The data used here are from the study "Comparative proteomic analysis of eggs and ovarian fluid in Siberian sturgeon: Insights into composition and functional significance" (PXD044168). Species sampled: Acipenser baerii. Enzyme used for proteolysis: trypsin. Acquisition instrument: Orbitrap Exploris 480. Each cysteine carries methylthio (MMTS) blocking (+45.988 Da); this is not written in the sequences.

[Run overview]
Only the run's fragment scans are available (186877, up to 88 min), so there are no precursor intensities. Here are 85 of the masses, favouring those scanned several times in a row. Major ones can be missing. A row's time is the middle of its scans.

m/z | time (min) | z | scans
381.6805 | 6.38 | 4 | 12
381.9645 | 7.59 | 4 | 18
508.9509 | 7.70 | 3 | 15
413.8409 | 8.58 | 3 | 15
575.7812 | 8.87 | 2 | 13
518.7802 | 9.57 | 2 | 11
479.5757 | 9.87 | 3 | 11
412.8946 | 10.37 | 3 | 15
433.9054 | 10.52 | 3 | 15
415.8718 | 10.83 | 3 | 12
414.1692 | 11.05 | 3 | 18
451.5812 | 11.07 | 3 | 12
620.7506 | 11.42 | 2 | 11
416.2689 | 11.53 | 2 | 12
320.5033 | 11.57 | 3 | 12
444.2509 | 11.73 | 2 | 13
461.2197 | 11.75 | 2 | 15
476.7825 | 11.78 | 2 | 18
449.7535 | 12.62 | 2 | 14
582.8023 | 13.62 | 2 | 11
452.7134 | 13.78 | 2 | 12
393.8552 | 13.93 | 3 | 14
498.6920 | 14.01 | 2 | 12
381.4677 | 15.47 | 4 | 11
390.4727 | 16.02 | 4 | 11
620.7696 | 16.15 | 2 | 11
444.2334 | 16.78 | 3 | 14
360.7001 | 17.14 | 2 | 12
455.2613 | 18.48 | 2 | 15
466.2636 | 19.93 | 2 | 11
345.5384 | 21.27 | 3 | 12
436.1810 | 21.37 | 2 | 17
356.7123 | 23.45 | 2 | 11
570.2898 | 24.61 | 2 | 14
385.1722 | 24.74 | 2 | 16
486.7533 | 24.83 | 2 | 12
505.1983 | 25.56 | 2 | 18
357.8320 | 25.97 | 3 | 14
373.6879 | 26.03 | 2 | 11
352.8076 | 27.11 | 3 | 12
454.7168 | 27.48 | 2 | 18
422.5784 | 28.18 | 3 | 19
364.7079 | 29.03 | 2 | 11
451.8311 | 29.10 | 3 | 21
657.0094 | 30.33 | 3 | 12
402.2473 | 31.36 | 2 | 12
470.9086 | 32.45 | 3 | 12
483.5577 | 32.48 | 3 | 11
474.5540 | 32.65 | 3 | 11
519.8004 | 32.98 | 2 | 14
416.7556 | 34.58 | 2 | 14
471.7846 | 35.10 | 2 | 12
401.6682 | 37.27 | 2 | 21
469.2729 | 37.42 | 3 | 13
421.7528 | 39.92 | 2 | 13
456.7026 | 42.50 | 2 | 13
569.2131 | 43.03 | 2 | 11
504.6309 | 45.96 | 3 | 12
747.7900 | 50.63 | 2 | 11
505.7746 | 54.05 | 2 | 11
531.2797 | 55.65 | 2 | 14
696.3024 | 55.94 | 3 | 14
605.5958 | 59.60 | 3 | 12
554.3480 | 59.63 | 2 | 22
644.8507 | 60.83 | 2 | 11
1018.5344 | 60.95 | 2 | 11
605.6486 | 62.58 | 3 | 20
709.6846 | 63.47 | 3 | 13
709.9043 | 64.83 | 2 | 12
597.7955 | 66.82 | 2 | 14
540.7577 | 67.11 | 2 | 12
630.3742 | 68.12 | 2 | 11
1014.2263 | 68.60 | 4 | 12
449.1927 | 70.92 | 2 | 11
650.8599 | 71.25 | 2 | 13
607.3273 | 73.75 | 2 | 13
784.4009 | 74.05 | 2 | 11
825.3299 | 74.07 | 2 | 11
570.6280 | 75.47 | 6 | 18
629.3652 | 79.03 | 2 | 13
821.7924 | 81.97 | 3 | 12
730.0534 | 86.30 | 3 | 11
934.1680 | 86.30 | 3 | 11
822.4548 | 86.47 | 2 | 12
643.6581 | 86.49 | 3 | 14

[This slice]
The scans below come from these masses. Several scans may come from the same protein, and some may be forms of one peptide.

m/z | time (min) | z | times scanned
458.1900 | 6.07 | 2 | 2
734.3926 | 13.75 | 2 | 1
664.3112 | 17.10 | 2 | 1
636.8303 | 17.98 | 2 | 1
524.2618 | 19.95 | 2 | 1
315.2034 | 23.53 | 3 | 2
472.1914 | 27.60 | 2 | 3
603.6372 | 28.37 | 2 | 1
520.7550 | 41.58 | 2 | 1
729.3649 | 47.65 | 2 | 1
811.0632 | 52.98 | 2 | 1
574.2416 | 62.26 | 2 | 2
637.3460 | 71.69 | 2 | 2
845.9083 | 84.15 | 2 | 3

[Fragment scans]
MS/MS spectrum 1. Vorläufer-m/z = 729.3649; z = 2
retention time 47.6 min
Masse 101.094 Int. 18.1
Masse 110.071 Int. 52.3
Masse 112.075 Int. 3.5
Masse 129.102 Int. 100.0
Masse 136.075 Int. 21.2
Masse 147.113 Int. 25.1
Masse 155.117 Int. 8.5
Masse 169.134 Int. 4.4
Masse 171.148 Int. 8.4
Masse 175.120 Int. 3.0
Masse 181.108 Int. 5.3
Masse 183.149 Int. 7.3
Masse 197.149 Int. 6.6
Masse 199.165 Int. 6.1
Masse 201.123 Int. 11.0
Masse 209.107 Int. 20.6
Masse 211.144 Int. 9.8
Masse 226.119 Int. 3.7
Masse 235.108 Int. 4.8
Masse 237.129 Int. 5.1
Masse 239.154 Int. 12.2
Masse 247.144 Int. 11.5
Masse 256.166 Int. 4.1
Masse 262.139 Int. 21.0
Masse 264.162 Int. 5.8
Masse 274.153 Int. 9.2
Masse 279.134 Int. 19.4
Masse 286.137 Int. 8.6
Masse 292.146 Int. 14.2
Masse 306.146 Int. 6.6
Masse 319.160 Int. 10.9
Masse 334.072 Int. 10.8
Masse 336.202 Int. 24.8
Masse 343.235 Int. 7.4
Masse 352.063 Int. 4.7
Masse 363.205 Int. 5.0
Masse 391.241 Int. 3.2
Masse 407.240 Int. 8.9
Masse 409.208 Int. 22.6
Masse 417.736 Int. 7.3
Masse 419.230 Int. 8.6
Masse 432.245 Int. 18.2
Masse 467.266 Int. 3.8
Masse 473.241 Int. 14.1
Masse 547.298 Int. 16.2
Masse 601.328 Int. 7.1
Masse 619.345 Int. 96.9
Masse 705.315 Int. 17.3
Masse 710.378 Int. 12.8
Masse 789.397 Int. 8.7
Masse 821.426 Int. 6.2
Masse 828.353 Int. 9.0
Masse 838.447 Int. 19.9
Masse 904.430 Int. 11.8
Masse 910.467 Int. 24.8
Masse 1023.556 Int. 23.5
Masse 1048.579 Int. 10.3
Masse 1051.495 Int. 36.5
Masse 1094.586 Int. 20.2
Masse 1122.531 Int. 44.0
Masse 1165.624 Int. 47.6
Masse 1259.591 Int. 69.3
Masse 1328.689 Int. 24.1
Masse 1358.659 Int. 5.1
Identified fragments: 110.07 = H immonium, 129.10 = y1-18, 147.11 = y1, 171.15 = a2, 262.14 = y2, 286.14 = int DLG, 319.16 = y3, 336.20 = b3, 407.24 = b4, 432.25 = y4, 789.40 = y7, 904.43 = y8, 1051.50 = y9, 1122.53 = y10, 1259.59 = y11, 1358.66 = y12
Top hit: VVHAFDIEDLGDK
Estimated confidence: confident, 99%
Lower-ranked matches: nothing close
Source protein: Kinase (EOD39_3572, A0A444UMM3, Acipenser ruthenus)

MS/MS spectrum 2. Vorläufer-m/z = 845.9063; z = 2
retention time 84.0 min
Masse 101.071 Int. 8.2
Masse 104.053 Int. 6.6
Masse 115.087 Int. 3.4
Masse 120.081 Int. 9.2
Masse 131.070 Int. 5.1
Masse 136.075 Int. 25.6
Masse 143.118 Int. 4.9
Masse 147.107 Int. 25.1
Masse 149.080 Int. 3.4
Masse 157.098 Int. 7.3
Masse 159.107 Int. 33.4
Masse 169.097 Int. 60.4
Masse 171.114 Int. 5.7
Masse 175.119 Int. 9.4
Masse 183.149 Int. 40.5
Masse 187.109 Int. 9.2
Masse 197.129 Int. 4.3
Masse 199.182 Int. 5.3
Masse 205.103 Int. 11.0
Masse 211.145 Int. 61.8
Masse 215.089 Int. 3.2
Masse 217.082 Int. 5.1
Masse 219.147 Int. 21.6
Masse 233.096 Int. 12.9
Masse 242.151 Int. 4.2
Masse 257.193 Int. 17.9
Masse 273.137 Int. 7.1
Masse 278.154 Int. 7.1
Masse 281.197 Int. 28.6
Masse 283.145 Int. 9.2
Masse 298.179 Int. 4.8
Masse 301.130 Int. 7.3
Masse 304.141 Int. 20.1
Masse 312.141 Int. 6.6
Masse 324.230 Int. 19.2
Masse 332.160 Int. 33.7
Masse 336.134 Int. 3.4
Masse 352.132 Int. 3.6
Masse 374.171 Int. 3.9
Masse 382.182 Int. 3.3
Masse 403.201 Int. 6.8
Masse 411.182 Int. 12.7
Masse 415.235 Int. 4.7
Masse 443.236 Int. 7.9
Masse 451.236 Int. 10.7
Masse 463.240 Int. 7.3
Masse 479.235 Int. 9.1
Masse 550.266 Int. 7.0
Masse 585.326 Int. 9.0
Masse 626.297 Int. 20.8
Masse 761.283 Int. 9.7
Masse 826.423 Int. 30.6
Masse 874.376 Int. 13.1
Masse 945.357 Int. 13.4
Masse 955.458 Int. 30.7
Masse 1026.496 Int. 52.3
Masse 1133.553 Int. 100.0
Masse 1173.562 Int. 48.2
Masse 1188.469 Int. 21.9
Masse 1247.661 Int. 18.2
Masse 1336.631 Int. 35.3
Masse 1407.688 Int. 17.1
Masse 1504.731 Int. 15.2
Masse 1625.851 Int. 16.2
Identified fragments: 104.05 = M immonium, 120.08 = F immonium, 136.08 = Y immonium, 169.10 = b2-18, 187.11 = b2, 278.15 = y2, 332.16 = y3-17, 463.24 = y4, 479.24 = int PAYF, 550.27 = int PAYFA, 626.30 = y5, 826.42 = y7, 955.46 = y8, 1026.50 = y9, 1173.56 = y10, 1336.63 = y11, 1407.69 = y12, 1504.73 = y13
Top hit: SVPAYFAESLYNAMK
Estimated confidence: fairly confident, 90%
Lower-ranked matches: nothing close
Source protein: Annexin (EOD39_12750, A0A444UKB2, Acipenser ruthenus)

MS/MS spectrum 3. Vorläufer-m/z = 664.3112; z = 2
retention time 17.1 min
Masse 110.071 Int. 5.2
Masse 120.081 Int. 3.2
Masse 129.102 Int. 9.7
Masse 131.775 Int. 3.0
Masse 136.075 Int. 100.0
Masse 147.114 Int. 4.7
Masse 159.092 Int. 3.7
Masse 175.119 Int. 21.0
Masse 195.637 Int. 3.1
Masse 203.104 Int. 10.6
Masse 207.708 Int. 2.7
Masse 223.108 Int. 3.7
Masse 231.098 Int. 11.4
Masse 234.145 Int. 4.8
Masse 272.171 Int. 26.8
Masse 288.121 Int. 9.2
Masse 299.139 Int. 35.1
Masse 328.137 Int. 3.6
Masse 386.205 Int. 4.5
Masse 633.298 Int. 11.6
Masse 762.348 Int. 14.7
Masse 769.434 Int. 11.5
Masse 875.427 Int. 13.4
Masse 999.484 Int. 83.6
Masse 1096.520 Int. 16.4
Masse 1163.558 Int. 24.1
Identified fragments: 136.08 = Y immonium, 175.12 = y1, 203.10 = a2, 231.10 = b2, 288.12 = b3, 633.30 = y6, 762.35 = y7, 875.43 = y8
Top hit: TEGYLEGQSADR via the M+2 peak
Estimated confidence: fairly confident, 90%
Lower-ranked matches: nothing close
Source protein: Zinc finger protein ZPR1 (ZNF259, A0AAD8CM38, Acipenser oxyrinchus)

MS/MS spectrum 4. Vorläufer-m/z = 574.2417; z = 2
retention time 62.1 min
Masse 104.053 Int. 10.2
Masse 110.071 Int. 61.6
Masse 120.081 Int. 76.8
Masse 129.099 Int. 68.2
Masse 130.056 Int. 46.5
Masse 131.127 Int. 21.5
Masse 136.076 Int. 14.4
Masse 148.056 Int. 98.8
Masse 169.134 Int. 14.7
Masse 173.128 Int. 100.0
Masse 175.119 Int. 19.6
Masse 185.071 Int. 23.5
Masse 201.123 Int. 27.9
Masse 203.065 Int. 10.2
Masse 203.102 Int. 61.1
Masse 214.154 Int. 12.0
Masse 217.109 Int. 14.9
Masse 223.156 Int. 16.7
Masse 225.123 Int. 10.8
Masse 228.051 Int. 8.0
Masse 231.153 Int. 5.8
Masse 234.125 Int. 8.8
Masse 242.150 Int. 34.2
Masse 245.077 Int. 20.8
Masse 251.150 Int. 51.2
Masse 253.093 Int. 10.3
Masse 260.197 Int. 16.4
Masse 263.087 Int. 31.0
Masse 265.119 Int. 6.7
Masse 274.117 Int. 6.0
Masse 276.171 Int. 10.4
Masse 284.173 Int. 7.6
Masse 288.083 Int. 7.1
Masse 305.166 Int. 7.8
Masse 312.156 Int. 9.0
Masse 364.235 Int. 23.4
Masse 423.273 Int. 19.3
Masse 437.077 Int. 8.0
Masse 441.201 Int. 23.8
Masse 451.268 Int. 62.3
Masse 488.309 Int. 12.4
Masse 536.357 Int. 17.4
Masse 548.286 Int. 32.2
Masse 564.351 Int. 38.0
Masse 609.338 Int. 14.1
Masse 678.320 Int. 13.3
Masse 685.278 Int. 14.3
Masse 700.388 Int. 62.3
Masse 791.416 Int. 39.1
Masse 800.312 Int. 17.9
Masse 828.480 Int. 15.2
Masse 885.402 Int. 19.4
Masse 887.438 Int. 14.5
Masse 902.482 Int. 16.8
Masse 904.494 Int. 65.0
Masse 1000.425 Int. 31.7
Identified fragments: 110.07 = H immonium, 173.13 = a2, 201.12 = b2, 245.08 = y2-18, 263.09 = y2, 288.08 = int GDD, 364.24 = int LLH, 423.27 = a4, 437.08 = int CGDD, 451.27 = b4, 536.36 = a5, 564.35 = b5, 885.40 = b8, 1000.43 = b9
Top hit: SLLHLCGDDE
Estimated confidence: fairly confident, 95%
Lower-ranked matches: nothing close
Source protein: Annexin (EOD39_12750, A0A444UKB2, Acipenser ruthenus)

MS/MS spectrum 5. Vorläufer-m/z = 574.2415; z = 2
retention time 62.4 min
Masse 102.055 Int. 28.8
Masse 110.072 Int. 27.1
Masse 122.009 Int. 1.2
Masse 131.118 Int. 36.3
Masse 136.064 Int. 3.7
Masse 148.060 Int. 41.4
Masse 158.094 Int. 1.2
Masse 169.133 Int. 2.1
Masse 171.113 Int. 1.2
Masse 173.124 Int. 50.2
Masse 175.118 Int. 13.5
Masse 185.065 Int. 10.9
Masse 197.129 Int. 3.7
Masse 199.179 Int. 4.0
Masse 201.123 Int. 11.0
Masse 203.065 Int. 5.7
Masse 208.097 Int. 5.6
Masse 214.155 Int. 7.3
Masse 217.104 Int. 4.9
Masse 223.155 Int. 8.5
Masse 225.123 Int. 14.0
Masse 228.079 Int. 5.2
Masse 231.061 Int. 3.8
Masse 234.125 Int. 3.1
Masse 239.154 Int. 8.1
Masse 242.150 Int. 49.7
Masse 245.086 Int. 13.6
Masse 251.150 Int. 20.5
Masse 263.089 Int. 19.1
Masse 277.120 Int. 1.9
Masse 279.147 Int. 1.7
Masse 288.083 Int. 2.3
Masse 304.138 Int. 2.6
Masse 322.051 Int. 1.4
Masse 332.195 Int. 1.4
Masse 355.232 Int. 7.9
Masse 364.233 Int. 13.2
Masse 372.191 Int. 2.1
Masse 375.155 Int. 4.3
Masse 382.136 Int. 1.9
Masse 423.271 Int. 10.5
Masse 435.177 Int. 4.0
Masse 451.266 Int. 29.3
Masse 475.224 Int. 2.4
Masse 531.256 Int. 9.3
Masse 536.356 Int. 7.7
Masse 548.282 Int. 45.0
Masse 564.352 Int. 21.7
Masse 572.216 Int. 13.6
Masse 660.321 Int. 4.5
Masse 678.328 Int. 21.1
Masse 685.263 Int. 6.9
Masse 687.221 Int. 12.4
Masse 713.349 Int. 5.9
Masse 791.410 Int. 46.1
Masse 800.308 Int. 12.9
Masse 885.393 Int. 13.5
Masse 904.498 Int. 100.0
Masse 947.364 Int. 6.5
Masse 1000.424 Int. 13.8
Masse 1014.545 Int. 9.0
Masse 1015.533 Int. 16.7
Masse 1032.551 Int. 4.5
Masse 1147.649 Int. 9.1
The same precursor as scan 4 and at about the same time. Recurring here: scan 4's b2, b4, b5, b8, b9 and y2.
Identified fragments: 102.06 = E immonium, 110.07 = H immonium, 148.06 = y1, 201.12 = b2, 263.09 = y2, 288.08 = int GDD, 322.05 = int CGD, 364.23 = int LLH, 423.27 = a4, 451.27 = b4, 536.36 = a5, 564.35 = b5, 713.35 = b6, 885.39 = b8, 947.36 = y8, 1000.42 = b9
Top hit: SLLHLCGDDE
Estimated confidence: confident, 99%
Lower-ranked matches: nothing close
Source protein: Annexin (EOD39_12750, A0A444UKB2, Acipenser ruthenus)

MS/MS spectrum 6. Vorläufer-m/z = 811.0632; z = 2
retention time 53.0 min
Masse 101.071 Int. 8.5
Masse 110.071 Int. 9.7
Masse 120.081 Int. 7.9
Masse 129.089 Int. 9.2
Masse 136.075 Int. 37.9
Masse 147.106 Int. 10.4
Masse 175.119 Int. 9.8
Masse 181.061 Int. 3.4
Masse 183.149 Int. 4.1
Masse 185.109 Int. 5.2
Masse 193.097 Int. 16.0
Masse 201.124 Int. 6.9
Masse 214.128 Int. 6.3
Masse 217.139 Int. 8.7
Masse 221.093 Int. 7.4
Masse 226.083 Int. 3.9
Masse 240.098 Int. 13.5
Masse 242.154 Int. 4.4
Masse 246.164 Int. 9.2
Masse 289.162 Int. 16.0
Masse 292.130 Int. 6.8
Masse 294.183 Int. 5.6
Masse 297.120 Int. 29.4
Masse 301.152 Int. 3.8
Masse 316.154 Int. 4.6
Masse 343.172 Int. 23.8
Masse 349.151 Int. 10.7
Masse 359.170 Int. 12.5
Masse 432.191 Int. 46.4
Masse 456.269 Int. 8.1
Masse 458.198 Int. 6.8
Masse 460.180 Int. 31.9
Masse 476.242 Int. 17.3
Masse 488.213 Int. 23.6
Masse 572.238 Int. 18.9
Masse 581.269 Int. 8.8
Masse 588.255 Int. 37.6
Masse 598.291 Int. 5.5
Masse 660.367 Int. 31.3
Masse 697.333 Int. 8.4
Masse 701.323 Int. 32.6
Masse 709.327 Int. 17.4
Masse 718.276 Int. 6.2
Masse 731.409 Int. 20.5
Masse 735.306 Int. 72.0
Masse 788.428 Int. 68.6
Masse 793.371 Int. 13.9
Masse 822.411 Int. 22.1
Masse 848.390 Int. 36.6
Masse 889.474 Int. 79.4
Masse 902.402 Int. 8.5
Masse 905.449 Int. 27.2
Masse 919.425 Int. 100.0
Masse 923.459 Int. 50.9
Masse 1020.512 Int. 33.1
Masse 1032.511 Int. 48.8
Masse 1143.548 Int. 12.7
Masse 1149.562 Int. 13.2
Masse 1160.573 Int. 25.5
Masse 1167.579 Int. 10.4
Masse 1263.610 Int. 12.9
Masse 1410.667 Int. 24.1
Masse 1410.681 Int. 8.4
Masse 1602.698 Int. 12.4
Identified fragments: none made
Top hit: no confident match

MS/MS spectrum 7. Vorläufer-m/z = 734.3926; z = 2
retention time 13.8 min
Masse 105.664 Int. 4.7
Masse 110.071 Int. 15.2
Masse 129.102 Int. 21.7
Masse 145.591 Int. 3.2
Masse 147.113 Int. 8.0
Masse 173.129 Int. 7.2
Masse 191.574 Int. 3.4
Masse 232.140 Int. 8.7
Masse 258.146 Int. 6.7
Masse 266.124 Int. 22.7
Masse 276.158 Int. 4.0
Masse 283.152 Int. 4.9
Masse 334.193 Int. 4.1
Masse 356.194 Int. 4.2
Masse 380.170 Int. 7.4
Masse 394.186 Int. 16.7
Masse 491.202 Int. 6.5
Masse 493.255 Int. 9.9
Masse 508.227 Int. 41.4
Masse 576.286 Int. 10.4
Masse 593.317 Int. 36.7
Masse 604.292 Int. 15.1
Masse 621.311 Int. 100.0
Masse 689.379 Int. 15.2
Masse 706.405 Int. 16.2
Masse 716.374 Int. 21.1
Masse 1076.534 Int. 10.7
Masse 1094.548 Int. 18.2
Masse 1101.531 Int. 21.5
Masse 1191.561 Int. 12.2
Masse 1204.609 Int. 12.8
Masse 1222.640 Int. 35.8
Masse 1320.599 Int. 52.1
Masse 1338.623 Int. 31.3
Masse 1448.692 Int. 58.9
Identified fragments: none made
Top hit: none found

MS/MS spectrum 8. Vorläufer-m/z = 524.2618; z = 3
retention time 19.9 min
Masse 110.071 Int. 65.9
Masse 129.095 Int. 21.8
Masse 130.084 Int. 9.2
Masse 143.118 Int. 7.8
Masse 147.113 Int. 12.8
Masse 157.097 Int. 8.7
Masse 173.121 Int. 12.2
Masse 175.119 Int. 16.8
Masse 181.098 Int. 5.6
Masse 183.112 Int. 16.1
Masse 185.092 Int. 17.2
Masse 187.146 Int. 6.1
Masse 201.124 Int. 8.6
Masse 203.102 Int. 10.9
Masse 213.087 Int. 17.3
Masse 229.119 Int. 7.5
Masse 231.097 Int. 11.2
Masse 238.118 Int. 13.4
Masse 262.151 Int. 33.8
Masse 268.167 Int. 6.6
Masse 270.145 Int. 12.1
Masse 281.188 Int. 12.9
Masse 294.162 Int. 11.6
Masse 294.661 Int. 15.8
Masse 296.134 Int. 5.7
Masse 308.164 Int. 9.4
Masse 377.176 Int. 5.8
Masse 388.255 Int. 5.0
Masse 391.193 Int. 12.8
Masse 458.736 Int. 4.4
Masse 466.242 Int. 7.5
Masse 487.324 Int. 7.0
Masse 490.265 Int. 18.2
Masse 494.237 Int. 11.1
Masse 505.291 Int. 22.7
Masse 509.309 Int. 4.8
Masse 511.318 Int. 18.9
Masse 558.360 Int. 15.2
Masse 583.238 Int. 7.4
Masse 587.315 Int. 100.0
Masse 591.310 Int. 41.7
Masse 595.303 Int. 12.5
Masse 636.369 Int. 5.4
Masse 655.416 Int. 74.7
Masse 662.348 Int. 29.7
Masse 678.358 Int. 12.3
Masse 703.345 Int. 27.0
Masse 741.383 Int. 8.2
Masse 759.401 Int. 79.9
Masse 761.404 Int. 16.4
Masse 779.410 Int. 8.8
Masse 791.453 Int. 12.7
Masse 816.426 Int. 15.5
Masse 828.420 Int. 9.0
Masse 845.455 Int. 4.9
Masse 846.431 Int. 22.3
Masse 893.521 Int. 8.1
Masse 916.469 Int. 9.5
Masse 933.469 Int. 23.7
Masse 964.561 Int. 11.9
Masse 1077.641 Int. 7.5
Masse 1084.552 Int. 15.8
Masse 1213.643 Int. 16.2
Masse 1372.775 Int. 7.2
Identified fragments: none made
Top hit: unassigned

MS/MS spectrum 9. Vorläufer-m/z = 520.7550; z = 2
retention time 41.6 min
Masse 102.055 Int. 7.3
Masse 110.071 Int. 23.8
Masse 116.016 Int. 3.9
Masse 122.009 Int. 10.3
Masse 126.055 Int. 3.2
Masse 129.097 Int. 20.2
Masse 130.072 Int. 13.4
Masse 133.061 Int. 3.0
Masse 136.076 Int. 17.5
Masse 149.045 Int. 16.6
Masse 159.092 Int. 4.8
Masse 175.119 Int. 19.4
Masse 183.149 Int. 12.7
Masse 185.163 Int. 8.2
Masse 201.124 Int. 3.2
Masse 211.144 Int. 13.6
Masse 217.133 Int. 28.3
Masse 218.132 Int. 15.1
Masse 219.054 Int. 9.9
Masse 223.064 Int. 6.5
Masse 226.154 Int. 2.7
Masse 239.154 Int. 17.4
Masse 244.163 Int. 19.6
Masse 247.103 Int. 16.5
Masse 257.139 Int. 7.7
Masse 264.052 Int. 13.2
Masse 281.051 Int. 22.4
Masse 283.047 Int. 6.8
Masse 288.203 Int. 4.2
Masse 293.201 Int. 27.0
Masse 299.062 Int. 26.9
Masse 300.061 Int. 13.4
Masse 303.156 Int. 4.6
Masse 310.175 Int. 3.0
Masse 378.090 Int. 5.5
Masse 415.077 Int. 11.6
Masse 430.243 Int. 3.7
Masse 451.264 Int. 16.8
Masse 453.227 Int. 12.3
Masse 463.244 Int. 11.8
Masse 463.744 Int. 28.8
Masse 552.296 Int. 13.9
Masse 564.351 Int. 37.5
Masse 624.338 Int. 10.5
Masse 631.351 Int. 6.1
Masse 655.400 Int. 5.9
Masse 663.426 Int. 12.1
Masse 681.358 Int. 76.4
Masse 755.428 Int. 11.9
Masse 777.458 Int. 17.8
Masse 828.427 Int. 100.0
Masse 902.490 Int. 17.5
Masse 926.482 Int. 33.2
Identified fragments: 122.01 = a1, 136.08 = Y immonium, 175.12 = y1, 264.05 = b2, 288.20 = y2, 378.09 = b3, 451.26 = y3, 564.35 = y4, 663.43 = y5, 777.46 = y6
Top hit: CNNVLYIR
Estimated confidence: confident, 99%
Lower-ranked matches: nothing close
Source protein: Small nuclear ribonucleoprotein F (SNRPF, A0AAD8DC68, Acipenser oxyrinchus)

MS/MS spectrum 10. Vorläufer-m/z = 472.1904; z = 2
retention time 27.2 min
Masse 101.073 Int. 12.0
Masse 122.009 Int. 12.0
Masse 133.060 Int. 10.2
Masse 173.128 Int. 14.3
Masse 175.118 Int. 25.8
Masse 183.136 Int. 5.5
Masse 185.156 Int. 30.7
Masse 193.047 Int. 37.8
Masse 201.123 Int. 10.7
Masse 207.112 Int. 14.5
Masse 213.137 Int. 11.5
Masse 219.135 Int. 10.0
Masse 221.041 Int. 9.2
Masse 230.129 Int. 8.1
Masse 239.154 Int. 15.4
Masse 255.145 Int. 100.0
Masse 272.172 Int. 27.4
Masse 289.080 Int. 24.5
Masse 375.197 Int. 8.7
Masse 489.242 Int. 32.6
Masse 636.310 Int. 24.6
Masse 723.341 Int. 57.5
Identified fragments: 175.12 = y1, 193.05 = a2, 221.04 = b2, 489.24 = y4, 636.31 = y5, 723.34 = y6
Top hit: ACSFQEGR
Estimated confidence: fairly confident, 85%
Lower-ranked matches: nothing close
Source protein: Plexin-A4 (plxna4, A0AAD8DFD6, Acipenser oxyrinchus)

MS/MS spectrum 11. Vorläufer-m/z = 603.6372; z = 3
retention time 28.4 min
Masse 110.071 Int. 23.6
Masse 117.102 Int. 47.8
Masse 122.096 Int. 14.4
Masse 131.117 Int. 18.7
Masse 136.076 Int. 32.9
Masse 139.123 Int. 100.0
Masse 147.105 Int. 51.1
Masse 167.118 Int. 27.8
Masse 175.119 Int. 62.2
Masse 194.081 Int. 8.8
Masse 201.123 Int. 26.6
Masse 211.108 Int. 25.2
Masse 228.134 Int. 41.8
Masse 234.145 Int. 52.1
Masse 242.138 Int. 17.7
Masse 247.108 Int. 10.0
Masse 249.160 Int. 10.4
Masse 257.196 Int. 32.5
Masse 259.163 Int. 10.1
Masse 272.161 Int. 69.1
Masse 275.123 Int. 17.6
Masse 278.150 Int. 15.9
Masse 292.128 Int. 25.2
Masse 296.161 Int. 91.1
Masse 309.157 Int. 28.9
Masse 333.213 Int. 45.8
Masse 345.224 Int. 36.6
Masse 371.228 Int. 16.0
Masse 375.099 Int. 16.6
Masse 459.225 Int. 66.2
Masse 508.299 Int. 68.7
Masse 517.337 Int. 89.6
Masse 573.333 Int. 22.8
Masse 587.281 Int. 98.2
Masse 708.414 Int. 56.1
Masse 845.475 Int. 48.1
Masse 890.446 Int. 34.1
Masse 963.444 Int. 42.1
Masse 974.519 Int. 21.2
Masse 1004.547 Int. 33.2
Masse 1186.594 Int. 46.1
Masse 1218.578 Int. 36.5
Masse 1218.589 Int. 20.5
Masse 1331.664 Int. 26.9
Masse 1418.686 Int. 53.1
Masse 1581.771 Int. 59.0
Identified fragments: 110.07 = H immonium, 136.08 = Y immonium, 175.12 = y1, 211.11 = b2-17, 228.13 = b2, 508.30 = y4, 708.41 = y6, 845.48 = y7, 974.52 = y8, 1218.59 = y10, 1331.66 = y11, 1581.77 = y13
Top hit: VQYSLDEEHSLPVHR
Estimated confidence: confident, 99%
Lower-ranked matches: nothing close
Source protein: Large ribosomal subunit protein mL38 (EOD39_7969, A0A444U5C4, Acipenser ruthenus)

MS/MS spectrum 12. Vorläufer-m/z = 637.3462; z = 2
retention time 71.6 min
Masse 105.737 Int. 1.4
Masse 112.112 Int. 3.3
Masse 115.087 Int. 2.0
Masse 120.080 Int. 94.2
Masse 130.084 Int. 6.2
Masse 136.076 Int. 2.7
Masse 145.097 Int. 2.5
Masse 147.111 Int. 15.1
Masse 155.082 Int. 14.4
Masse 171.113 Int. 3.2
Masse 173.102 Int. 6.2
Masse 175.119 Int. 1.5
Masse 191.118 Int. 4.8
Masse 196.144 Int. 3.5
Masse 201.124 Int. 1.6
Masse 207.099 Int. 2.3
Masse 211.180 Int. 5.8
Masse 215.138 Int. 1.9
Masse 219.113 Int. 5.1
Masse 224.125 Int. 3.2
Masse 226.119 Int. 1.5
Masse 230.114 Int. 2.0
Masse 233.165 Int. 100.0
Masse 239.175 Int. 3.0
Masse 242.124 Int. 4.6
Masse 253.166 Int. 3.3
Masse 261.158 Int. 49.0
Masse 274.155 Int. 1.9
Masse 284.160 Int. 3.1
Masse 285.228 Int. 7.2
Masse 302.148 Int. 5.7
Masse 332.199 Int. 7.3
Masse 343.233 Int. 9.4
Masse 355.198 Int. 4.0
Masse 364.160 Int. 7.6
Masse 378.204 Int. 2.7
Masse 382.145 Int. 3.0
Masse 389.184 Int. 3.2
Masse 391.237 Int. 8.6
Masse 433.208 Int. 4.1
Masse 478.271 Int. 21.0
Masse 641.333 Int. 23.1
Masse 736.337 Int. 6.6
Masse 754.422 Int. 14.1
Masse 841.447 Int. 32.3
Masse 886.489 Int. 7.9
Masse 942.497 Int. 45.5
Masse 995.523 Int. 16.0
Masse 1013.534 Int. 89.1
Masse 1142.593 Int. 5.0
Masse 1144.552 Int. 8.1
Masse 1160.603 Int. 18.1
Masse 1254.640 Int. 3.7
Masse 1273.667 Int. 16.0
Identified fragments: 120.08 = F immonium, 130.08 = y1-17, 136.08 = Y immonium, 147.11 = y1, 191.12 = int FA-28, 201.12 = int SL, 219.11 = int FA, 233.17 = a2, 261.16 = b2, 332.20 = b3, 382.15 = int YSM, 391.24 = y3, 478.27 = y4, 641.33 = y5, 754.42 = y6, 841.45 = y7, 942.50 = y8, 995.52 = y9-18, 1013.53 = y9, 1142.59 = y10-18, 1160.60 = y10
Top hit: LFATSLYSMIK
Estimated confidence: confident, 99%
Lower-ranked matches: nothing close
Source protein: Annexin (EOD39_12750, A0A444UKB2, Acipenser ruthenus)

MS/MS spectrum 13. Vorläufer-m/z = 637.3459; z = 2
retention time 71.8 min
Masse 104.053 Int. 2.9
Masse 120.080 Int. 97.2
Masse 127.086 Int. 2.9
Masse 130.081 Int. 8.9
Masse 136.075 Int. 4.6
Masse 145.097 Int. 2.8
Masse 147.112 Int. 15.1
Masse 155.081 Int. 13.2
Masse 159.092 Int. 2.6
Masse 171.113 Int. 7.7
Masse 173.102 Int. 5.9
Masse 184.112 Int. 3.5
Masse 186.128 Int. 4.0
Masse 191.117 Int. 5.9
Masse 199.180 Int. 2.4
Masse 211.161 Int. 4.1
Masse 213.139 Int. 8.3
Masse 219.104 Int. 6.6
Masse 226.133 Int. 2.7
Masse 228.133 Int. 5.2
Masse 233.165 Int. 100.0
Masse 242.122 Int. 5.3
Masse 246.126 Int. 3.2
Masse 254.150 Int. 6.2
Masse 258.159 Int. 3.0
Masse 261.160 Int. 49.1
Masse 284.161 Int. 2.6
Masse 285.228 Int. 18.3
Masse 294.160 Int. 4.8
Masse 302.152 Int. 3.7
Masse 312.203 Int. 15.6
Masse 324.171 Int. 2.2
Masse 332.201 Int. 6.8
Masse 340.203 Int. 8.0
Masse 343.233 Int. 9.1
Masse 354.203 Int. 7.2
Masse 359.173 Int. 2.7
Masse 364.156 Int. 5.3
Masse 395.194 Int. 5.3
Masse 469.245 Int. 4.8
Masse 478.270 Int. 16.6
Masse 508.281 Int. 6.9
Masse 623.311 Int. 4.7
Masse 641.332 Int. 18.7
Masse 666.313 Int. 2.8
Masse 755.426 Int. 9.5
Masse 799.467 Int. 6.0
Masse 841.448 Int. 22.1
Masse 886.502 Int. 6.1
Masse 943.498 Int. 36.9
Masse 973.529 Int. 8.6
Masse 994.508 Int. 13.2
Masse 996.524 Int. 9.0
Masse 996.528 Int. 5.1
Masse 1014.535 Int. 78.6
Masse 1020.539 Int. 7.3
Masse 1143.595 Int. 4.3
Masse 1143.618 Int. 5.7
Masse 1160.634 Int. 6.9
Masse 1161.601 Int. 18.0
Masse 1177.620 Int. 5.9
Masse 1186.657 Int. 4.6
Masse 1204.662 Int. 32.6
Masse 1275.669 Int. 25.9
Same precursor as scan 12 and at about the same time. The peaks in common include scan 12's b2, b3, y1, y4, y5 and y7.
Identified fragments: 104.05 = M immonium, 120.08 = F immonium, 136.08 = Y immonium, 147.11 = y1, 233.17 = a2, 261.16 = b2, 332.20 = b3, 478.27 = y4, 641.33 = y5, 841.45 = y7
Top hit: LFATSLYSMIK
Estimated confidence: confident, 98%
Lower-ranked matches: nothing close
Source protein: Annexin (EOD39_12750, A0A444UKB2, Acipenser ruthenus)

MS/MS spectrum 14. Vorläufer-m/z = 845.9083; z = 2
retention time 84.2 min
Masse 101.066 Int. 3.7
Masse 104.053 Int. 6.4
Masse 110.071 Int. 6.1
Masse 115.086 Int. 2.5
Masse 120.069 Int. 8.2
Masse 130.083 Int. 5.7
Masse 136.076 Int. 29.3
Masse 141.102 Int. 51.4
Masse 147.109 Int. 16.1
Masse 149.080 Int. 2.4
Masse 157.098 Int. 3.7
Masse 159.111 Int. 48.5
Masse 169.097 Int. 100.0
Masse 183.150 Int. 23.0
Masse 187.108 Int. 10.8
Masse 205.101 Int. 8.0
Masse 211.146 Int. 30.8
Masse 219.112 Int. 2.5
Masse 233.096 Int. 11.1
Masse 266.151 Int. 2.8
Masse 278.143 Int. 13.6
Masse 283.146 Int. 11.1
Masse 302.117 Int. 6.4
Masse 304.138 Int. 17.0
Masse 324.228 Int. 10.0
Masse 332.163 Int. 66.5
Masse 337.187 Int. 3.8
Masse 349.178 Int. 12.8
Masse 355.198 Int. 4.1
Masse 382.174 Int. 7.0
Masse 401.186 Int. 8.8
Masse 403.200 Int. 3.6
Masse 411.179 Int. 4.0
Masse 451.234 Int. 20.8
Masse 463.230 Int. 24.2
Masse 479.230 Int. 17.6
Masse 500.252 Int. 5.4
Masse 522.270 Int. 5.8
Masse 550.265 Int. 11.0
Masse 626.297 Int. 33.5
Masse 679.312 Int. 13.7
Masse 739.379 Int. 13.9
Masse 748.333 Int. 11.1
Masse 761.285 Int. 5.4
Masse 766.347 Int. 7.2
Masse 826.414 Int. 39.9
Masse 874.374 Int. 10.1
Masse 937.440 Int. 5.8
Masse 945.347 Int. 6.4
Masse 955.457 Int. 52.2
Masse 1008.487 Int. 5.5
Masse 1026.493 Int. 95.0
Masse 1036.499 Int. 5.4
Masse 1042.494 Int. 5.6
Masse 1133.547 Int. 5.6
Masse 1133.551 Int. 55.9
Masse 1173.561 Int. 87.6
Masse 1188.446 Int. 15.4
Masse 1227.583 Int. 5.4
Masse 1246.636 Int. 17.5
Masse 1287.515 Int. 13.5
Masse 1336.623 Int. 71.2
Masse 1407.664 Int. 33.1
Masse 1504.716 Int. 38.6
Same precursor as scan 2 and at about the same time. Recurring here: scan 2's y5, y7, y8, y9, y10, y11, y12 and y13.
Identified fragments: 104.05 = M immonium, 136.08 = Y immonium, 159.11 = a2, 169.10 = b2-18, 187.11 = b2, 219.11 = int FA, 266.15 = b3-18, 332.16 = y3-17, 337.19 = b4-18, 355.20 = b4, 382.17 = int AYF, 463.23 = y4, 479.23 = int PAYF, 500.25 = b5-18, 550.27 = int PAYFA, 626.30 = y5, 679.31 = int PAYFAE, 739.38 = y6, 826.41 = y7, 937.44 = y8-18, 955.46 = y8, 1008.49 = y9-18, 1026.49 = y9, 1173.56 = y10, 1336.62 = y11, 1407.66 = y12, 1504.72 = y13
Top hit: SVPAYFAESLYNAMK
Estimated confidence: confident, 99%
Lower-ranked matches: nothing close
Source protein: Annexin (EOD39_12750, A0A444UKB2, Acipenser ruthenus)

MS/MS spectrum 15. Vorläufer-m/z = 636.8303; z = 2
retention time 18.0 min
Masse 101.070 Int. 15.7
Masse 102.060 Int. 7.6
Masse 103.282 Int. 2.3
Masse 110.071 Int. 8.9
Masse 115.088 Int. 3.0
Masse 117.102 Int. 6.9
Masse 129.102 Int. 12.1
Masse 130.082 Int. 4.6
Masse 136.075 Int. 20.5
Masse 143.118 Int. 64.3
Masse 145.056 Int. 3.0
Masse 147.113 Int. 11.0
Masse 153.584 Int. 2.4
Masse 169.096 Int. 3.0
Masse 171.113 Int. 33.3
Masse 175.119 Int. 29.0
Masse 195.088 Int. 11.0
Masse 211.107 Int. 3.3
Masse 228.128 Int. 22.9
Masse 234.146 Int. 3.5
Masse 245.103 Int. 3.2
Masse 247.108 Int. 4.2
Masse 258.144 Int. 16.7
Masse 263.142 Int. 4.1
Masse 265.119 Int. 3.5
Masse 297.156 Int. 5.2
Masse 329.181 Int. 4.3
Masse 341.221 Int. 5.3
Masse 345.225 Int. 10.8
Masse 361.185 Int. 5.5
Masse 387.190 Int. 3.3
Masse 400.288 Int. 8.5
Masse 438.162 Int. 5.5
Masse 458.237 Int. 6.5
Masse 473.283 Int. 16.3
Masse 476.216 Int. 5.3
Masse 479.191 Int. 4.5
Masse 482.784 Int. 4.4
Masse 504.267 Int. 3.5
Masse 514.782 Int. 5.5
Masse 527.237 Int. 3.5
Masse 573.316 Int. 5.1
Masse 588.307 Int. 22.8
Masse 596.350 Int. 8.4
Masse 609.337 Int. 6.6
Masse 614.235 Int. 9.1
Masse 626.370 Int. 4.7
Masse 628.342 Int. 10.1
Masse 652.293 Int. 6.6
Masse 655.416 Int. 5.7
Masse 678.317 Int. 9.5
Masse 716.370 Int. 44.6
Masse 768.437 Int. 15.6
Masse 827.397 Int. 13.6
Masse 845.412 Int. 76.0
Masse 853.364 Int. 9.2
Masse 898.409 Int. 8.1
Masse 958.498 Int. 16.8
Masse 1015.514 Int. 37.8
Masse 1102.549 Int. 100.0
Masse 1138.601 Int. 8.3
Identified fragments: 101.07 = Q immonium, 143.12 = a2, 171.11 = b2, 175.12 = y1, 258.14 = b3, 297.16 = b4-18, 345.23 = y3, 387.19 = int SGLE, 473.28 = y4, 588.31 = y5, 716.37 = y6, 827.40 = y7-18, 845.41 = y7, 958.50 = y8, 1015.51 = y9, 1102.55 = y10
Top hit: AVSGLEQDQAVR
Estimated confidence: confident, 99%
Lower-ranked matches: nothing close
Source protein: a variant or close relative of Zinc finger protein ZPR1 (ZNF259, A0AAD8CM38, Acipenser oxyrinchus)

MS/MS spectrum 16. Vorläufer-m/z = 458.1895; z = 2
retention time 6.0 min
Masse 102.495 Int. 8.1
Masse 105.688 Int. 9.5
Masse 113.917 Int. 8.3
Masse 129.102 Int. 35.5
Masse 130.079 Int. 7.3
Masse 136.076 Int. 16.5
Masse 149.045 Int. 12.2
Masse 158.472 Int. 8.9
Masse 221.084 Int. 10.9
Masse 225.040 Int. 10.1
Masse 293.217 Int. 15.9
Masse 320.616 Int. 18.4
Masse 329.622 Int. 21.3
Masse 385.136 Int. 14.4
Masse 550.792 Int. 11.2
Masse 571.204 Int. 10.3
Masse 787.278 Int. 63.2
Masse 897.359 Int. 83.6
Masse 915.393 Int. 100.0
Identified fragments: 129.10 = y1-18, 385.14 = b6^2+, 787.28 = y6
Top hit: KCM(+15.99)QDTK
Estimated confidence: tentative, 50%
Lower-ranked matches: nothing close
Source protein: O-acyltransferase like protein (Oacyl, A0AAD8GHE6, Acipenser oxyrinchus), if the peptide is right

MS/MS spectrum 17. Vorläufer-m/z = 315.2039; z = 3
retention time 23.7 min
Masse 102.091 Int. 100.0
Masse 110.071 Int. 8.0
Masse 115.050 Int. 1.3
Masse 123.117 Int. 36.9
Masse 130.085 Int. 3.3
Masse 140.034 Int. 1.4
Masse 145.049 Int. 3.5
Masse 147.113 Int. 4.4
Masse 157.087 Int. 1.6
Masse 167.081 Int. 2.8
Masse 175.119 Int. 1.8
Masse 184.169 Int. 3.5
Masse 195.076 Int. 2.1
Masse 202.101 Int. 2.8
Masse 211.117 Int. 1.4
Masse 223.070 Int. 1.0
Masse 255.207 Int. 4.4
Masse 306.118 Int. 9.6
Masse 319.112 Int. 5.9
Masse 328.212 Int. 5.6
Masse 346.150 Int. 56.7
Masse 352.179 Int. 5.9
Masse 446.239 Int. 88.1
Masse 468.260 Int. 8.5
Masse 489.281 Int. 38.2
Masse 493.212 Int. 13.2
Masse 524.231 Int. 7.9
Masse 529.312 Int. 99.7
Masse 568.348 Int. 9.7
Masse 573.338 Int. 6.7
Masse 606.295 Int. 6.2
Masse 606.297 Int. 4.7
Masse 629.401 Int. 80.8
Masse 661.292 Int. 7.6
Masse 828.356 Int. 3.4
Identified fragments: none made
Top hit: unidentified

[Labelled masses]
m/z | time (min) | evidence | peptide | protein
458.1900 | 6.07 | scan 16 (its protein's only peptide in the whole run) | KCM(+15.99)QDTK (uncertain) | Oacyl, if the peptide is right (rests on one peptide)
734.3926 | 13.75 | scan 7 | no label | -
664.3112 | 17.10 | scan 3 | TEGYLEGQSADR via the M+2 peak | ZNF259
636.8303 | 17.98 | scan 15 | AVSGLEQDQAVR | a variant or close relative of ZNF259
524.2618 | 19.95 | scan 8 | no label | -
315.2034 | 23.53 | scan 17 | no label | -
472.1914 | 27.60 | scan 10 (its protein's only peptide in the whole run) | ACSFQEGR | plxna4 (rests on one peptide)
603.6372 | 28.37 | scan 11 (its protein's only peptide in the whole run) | VQYSLDEEHSLPVHR | Large ribosomal subunit protein mL38 (A0A444U5C4) (rests on one peptide)
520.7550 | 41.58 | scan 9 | CNNVLYIR | SNRPF
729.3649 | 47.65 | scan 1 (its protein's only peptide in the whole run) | VVHAFDIEDLGDK | Kinase (A0A444UMM3) (rests on one peptide)
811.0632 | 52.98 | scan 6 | no label | -
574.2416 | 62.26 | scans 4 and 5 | SLLHLCGDDE | Annexin (A0A444UKB2)
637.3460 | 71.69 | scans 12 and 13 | LFATSLYSMIK | Annexin (A0A444UKB2)
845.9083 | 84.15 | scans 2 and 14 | SVPAYFAESLYNAMK | Annexin (A0A444UKB2)

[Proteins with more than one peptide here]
- Scans 2, 4, 5, 12, 13 and 14: 3 peptides of Annexin (EOD39_12750, A0A444UKB2, Acipenser ruthenus). These scans cover residues 446-460, 491-501 and 511-520 of its 520 residues.
- Scans 3 and 15: 2 peptides of Zinc finger protein ZPR1 (ZNF259, A0AAD8CM38, Acipenser oxyrinchus) or of its close relatives.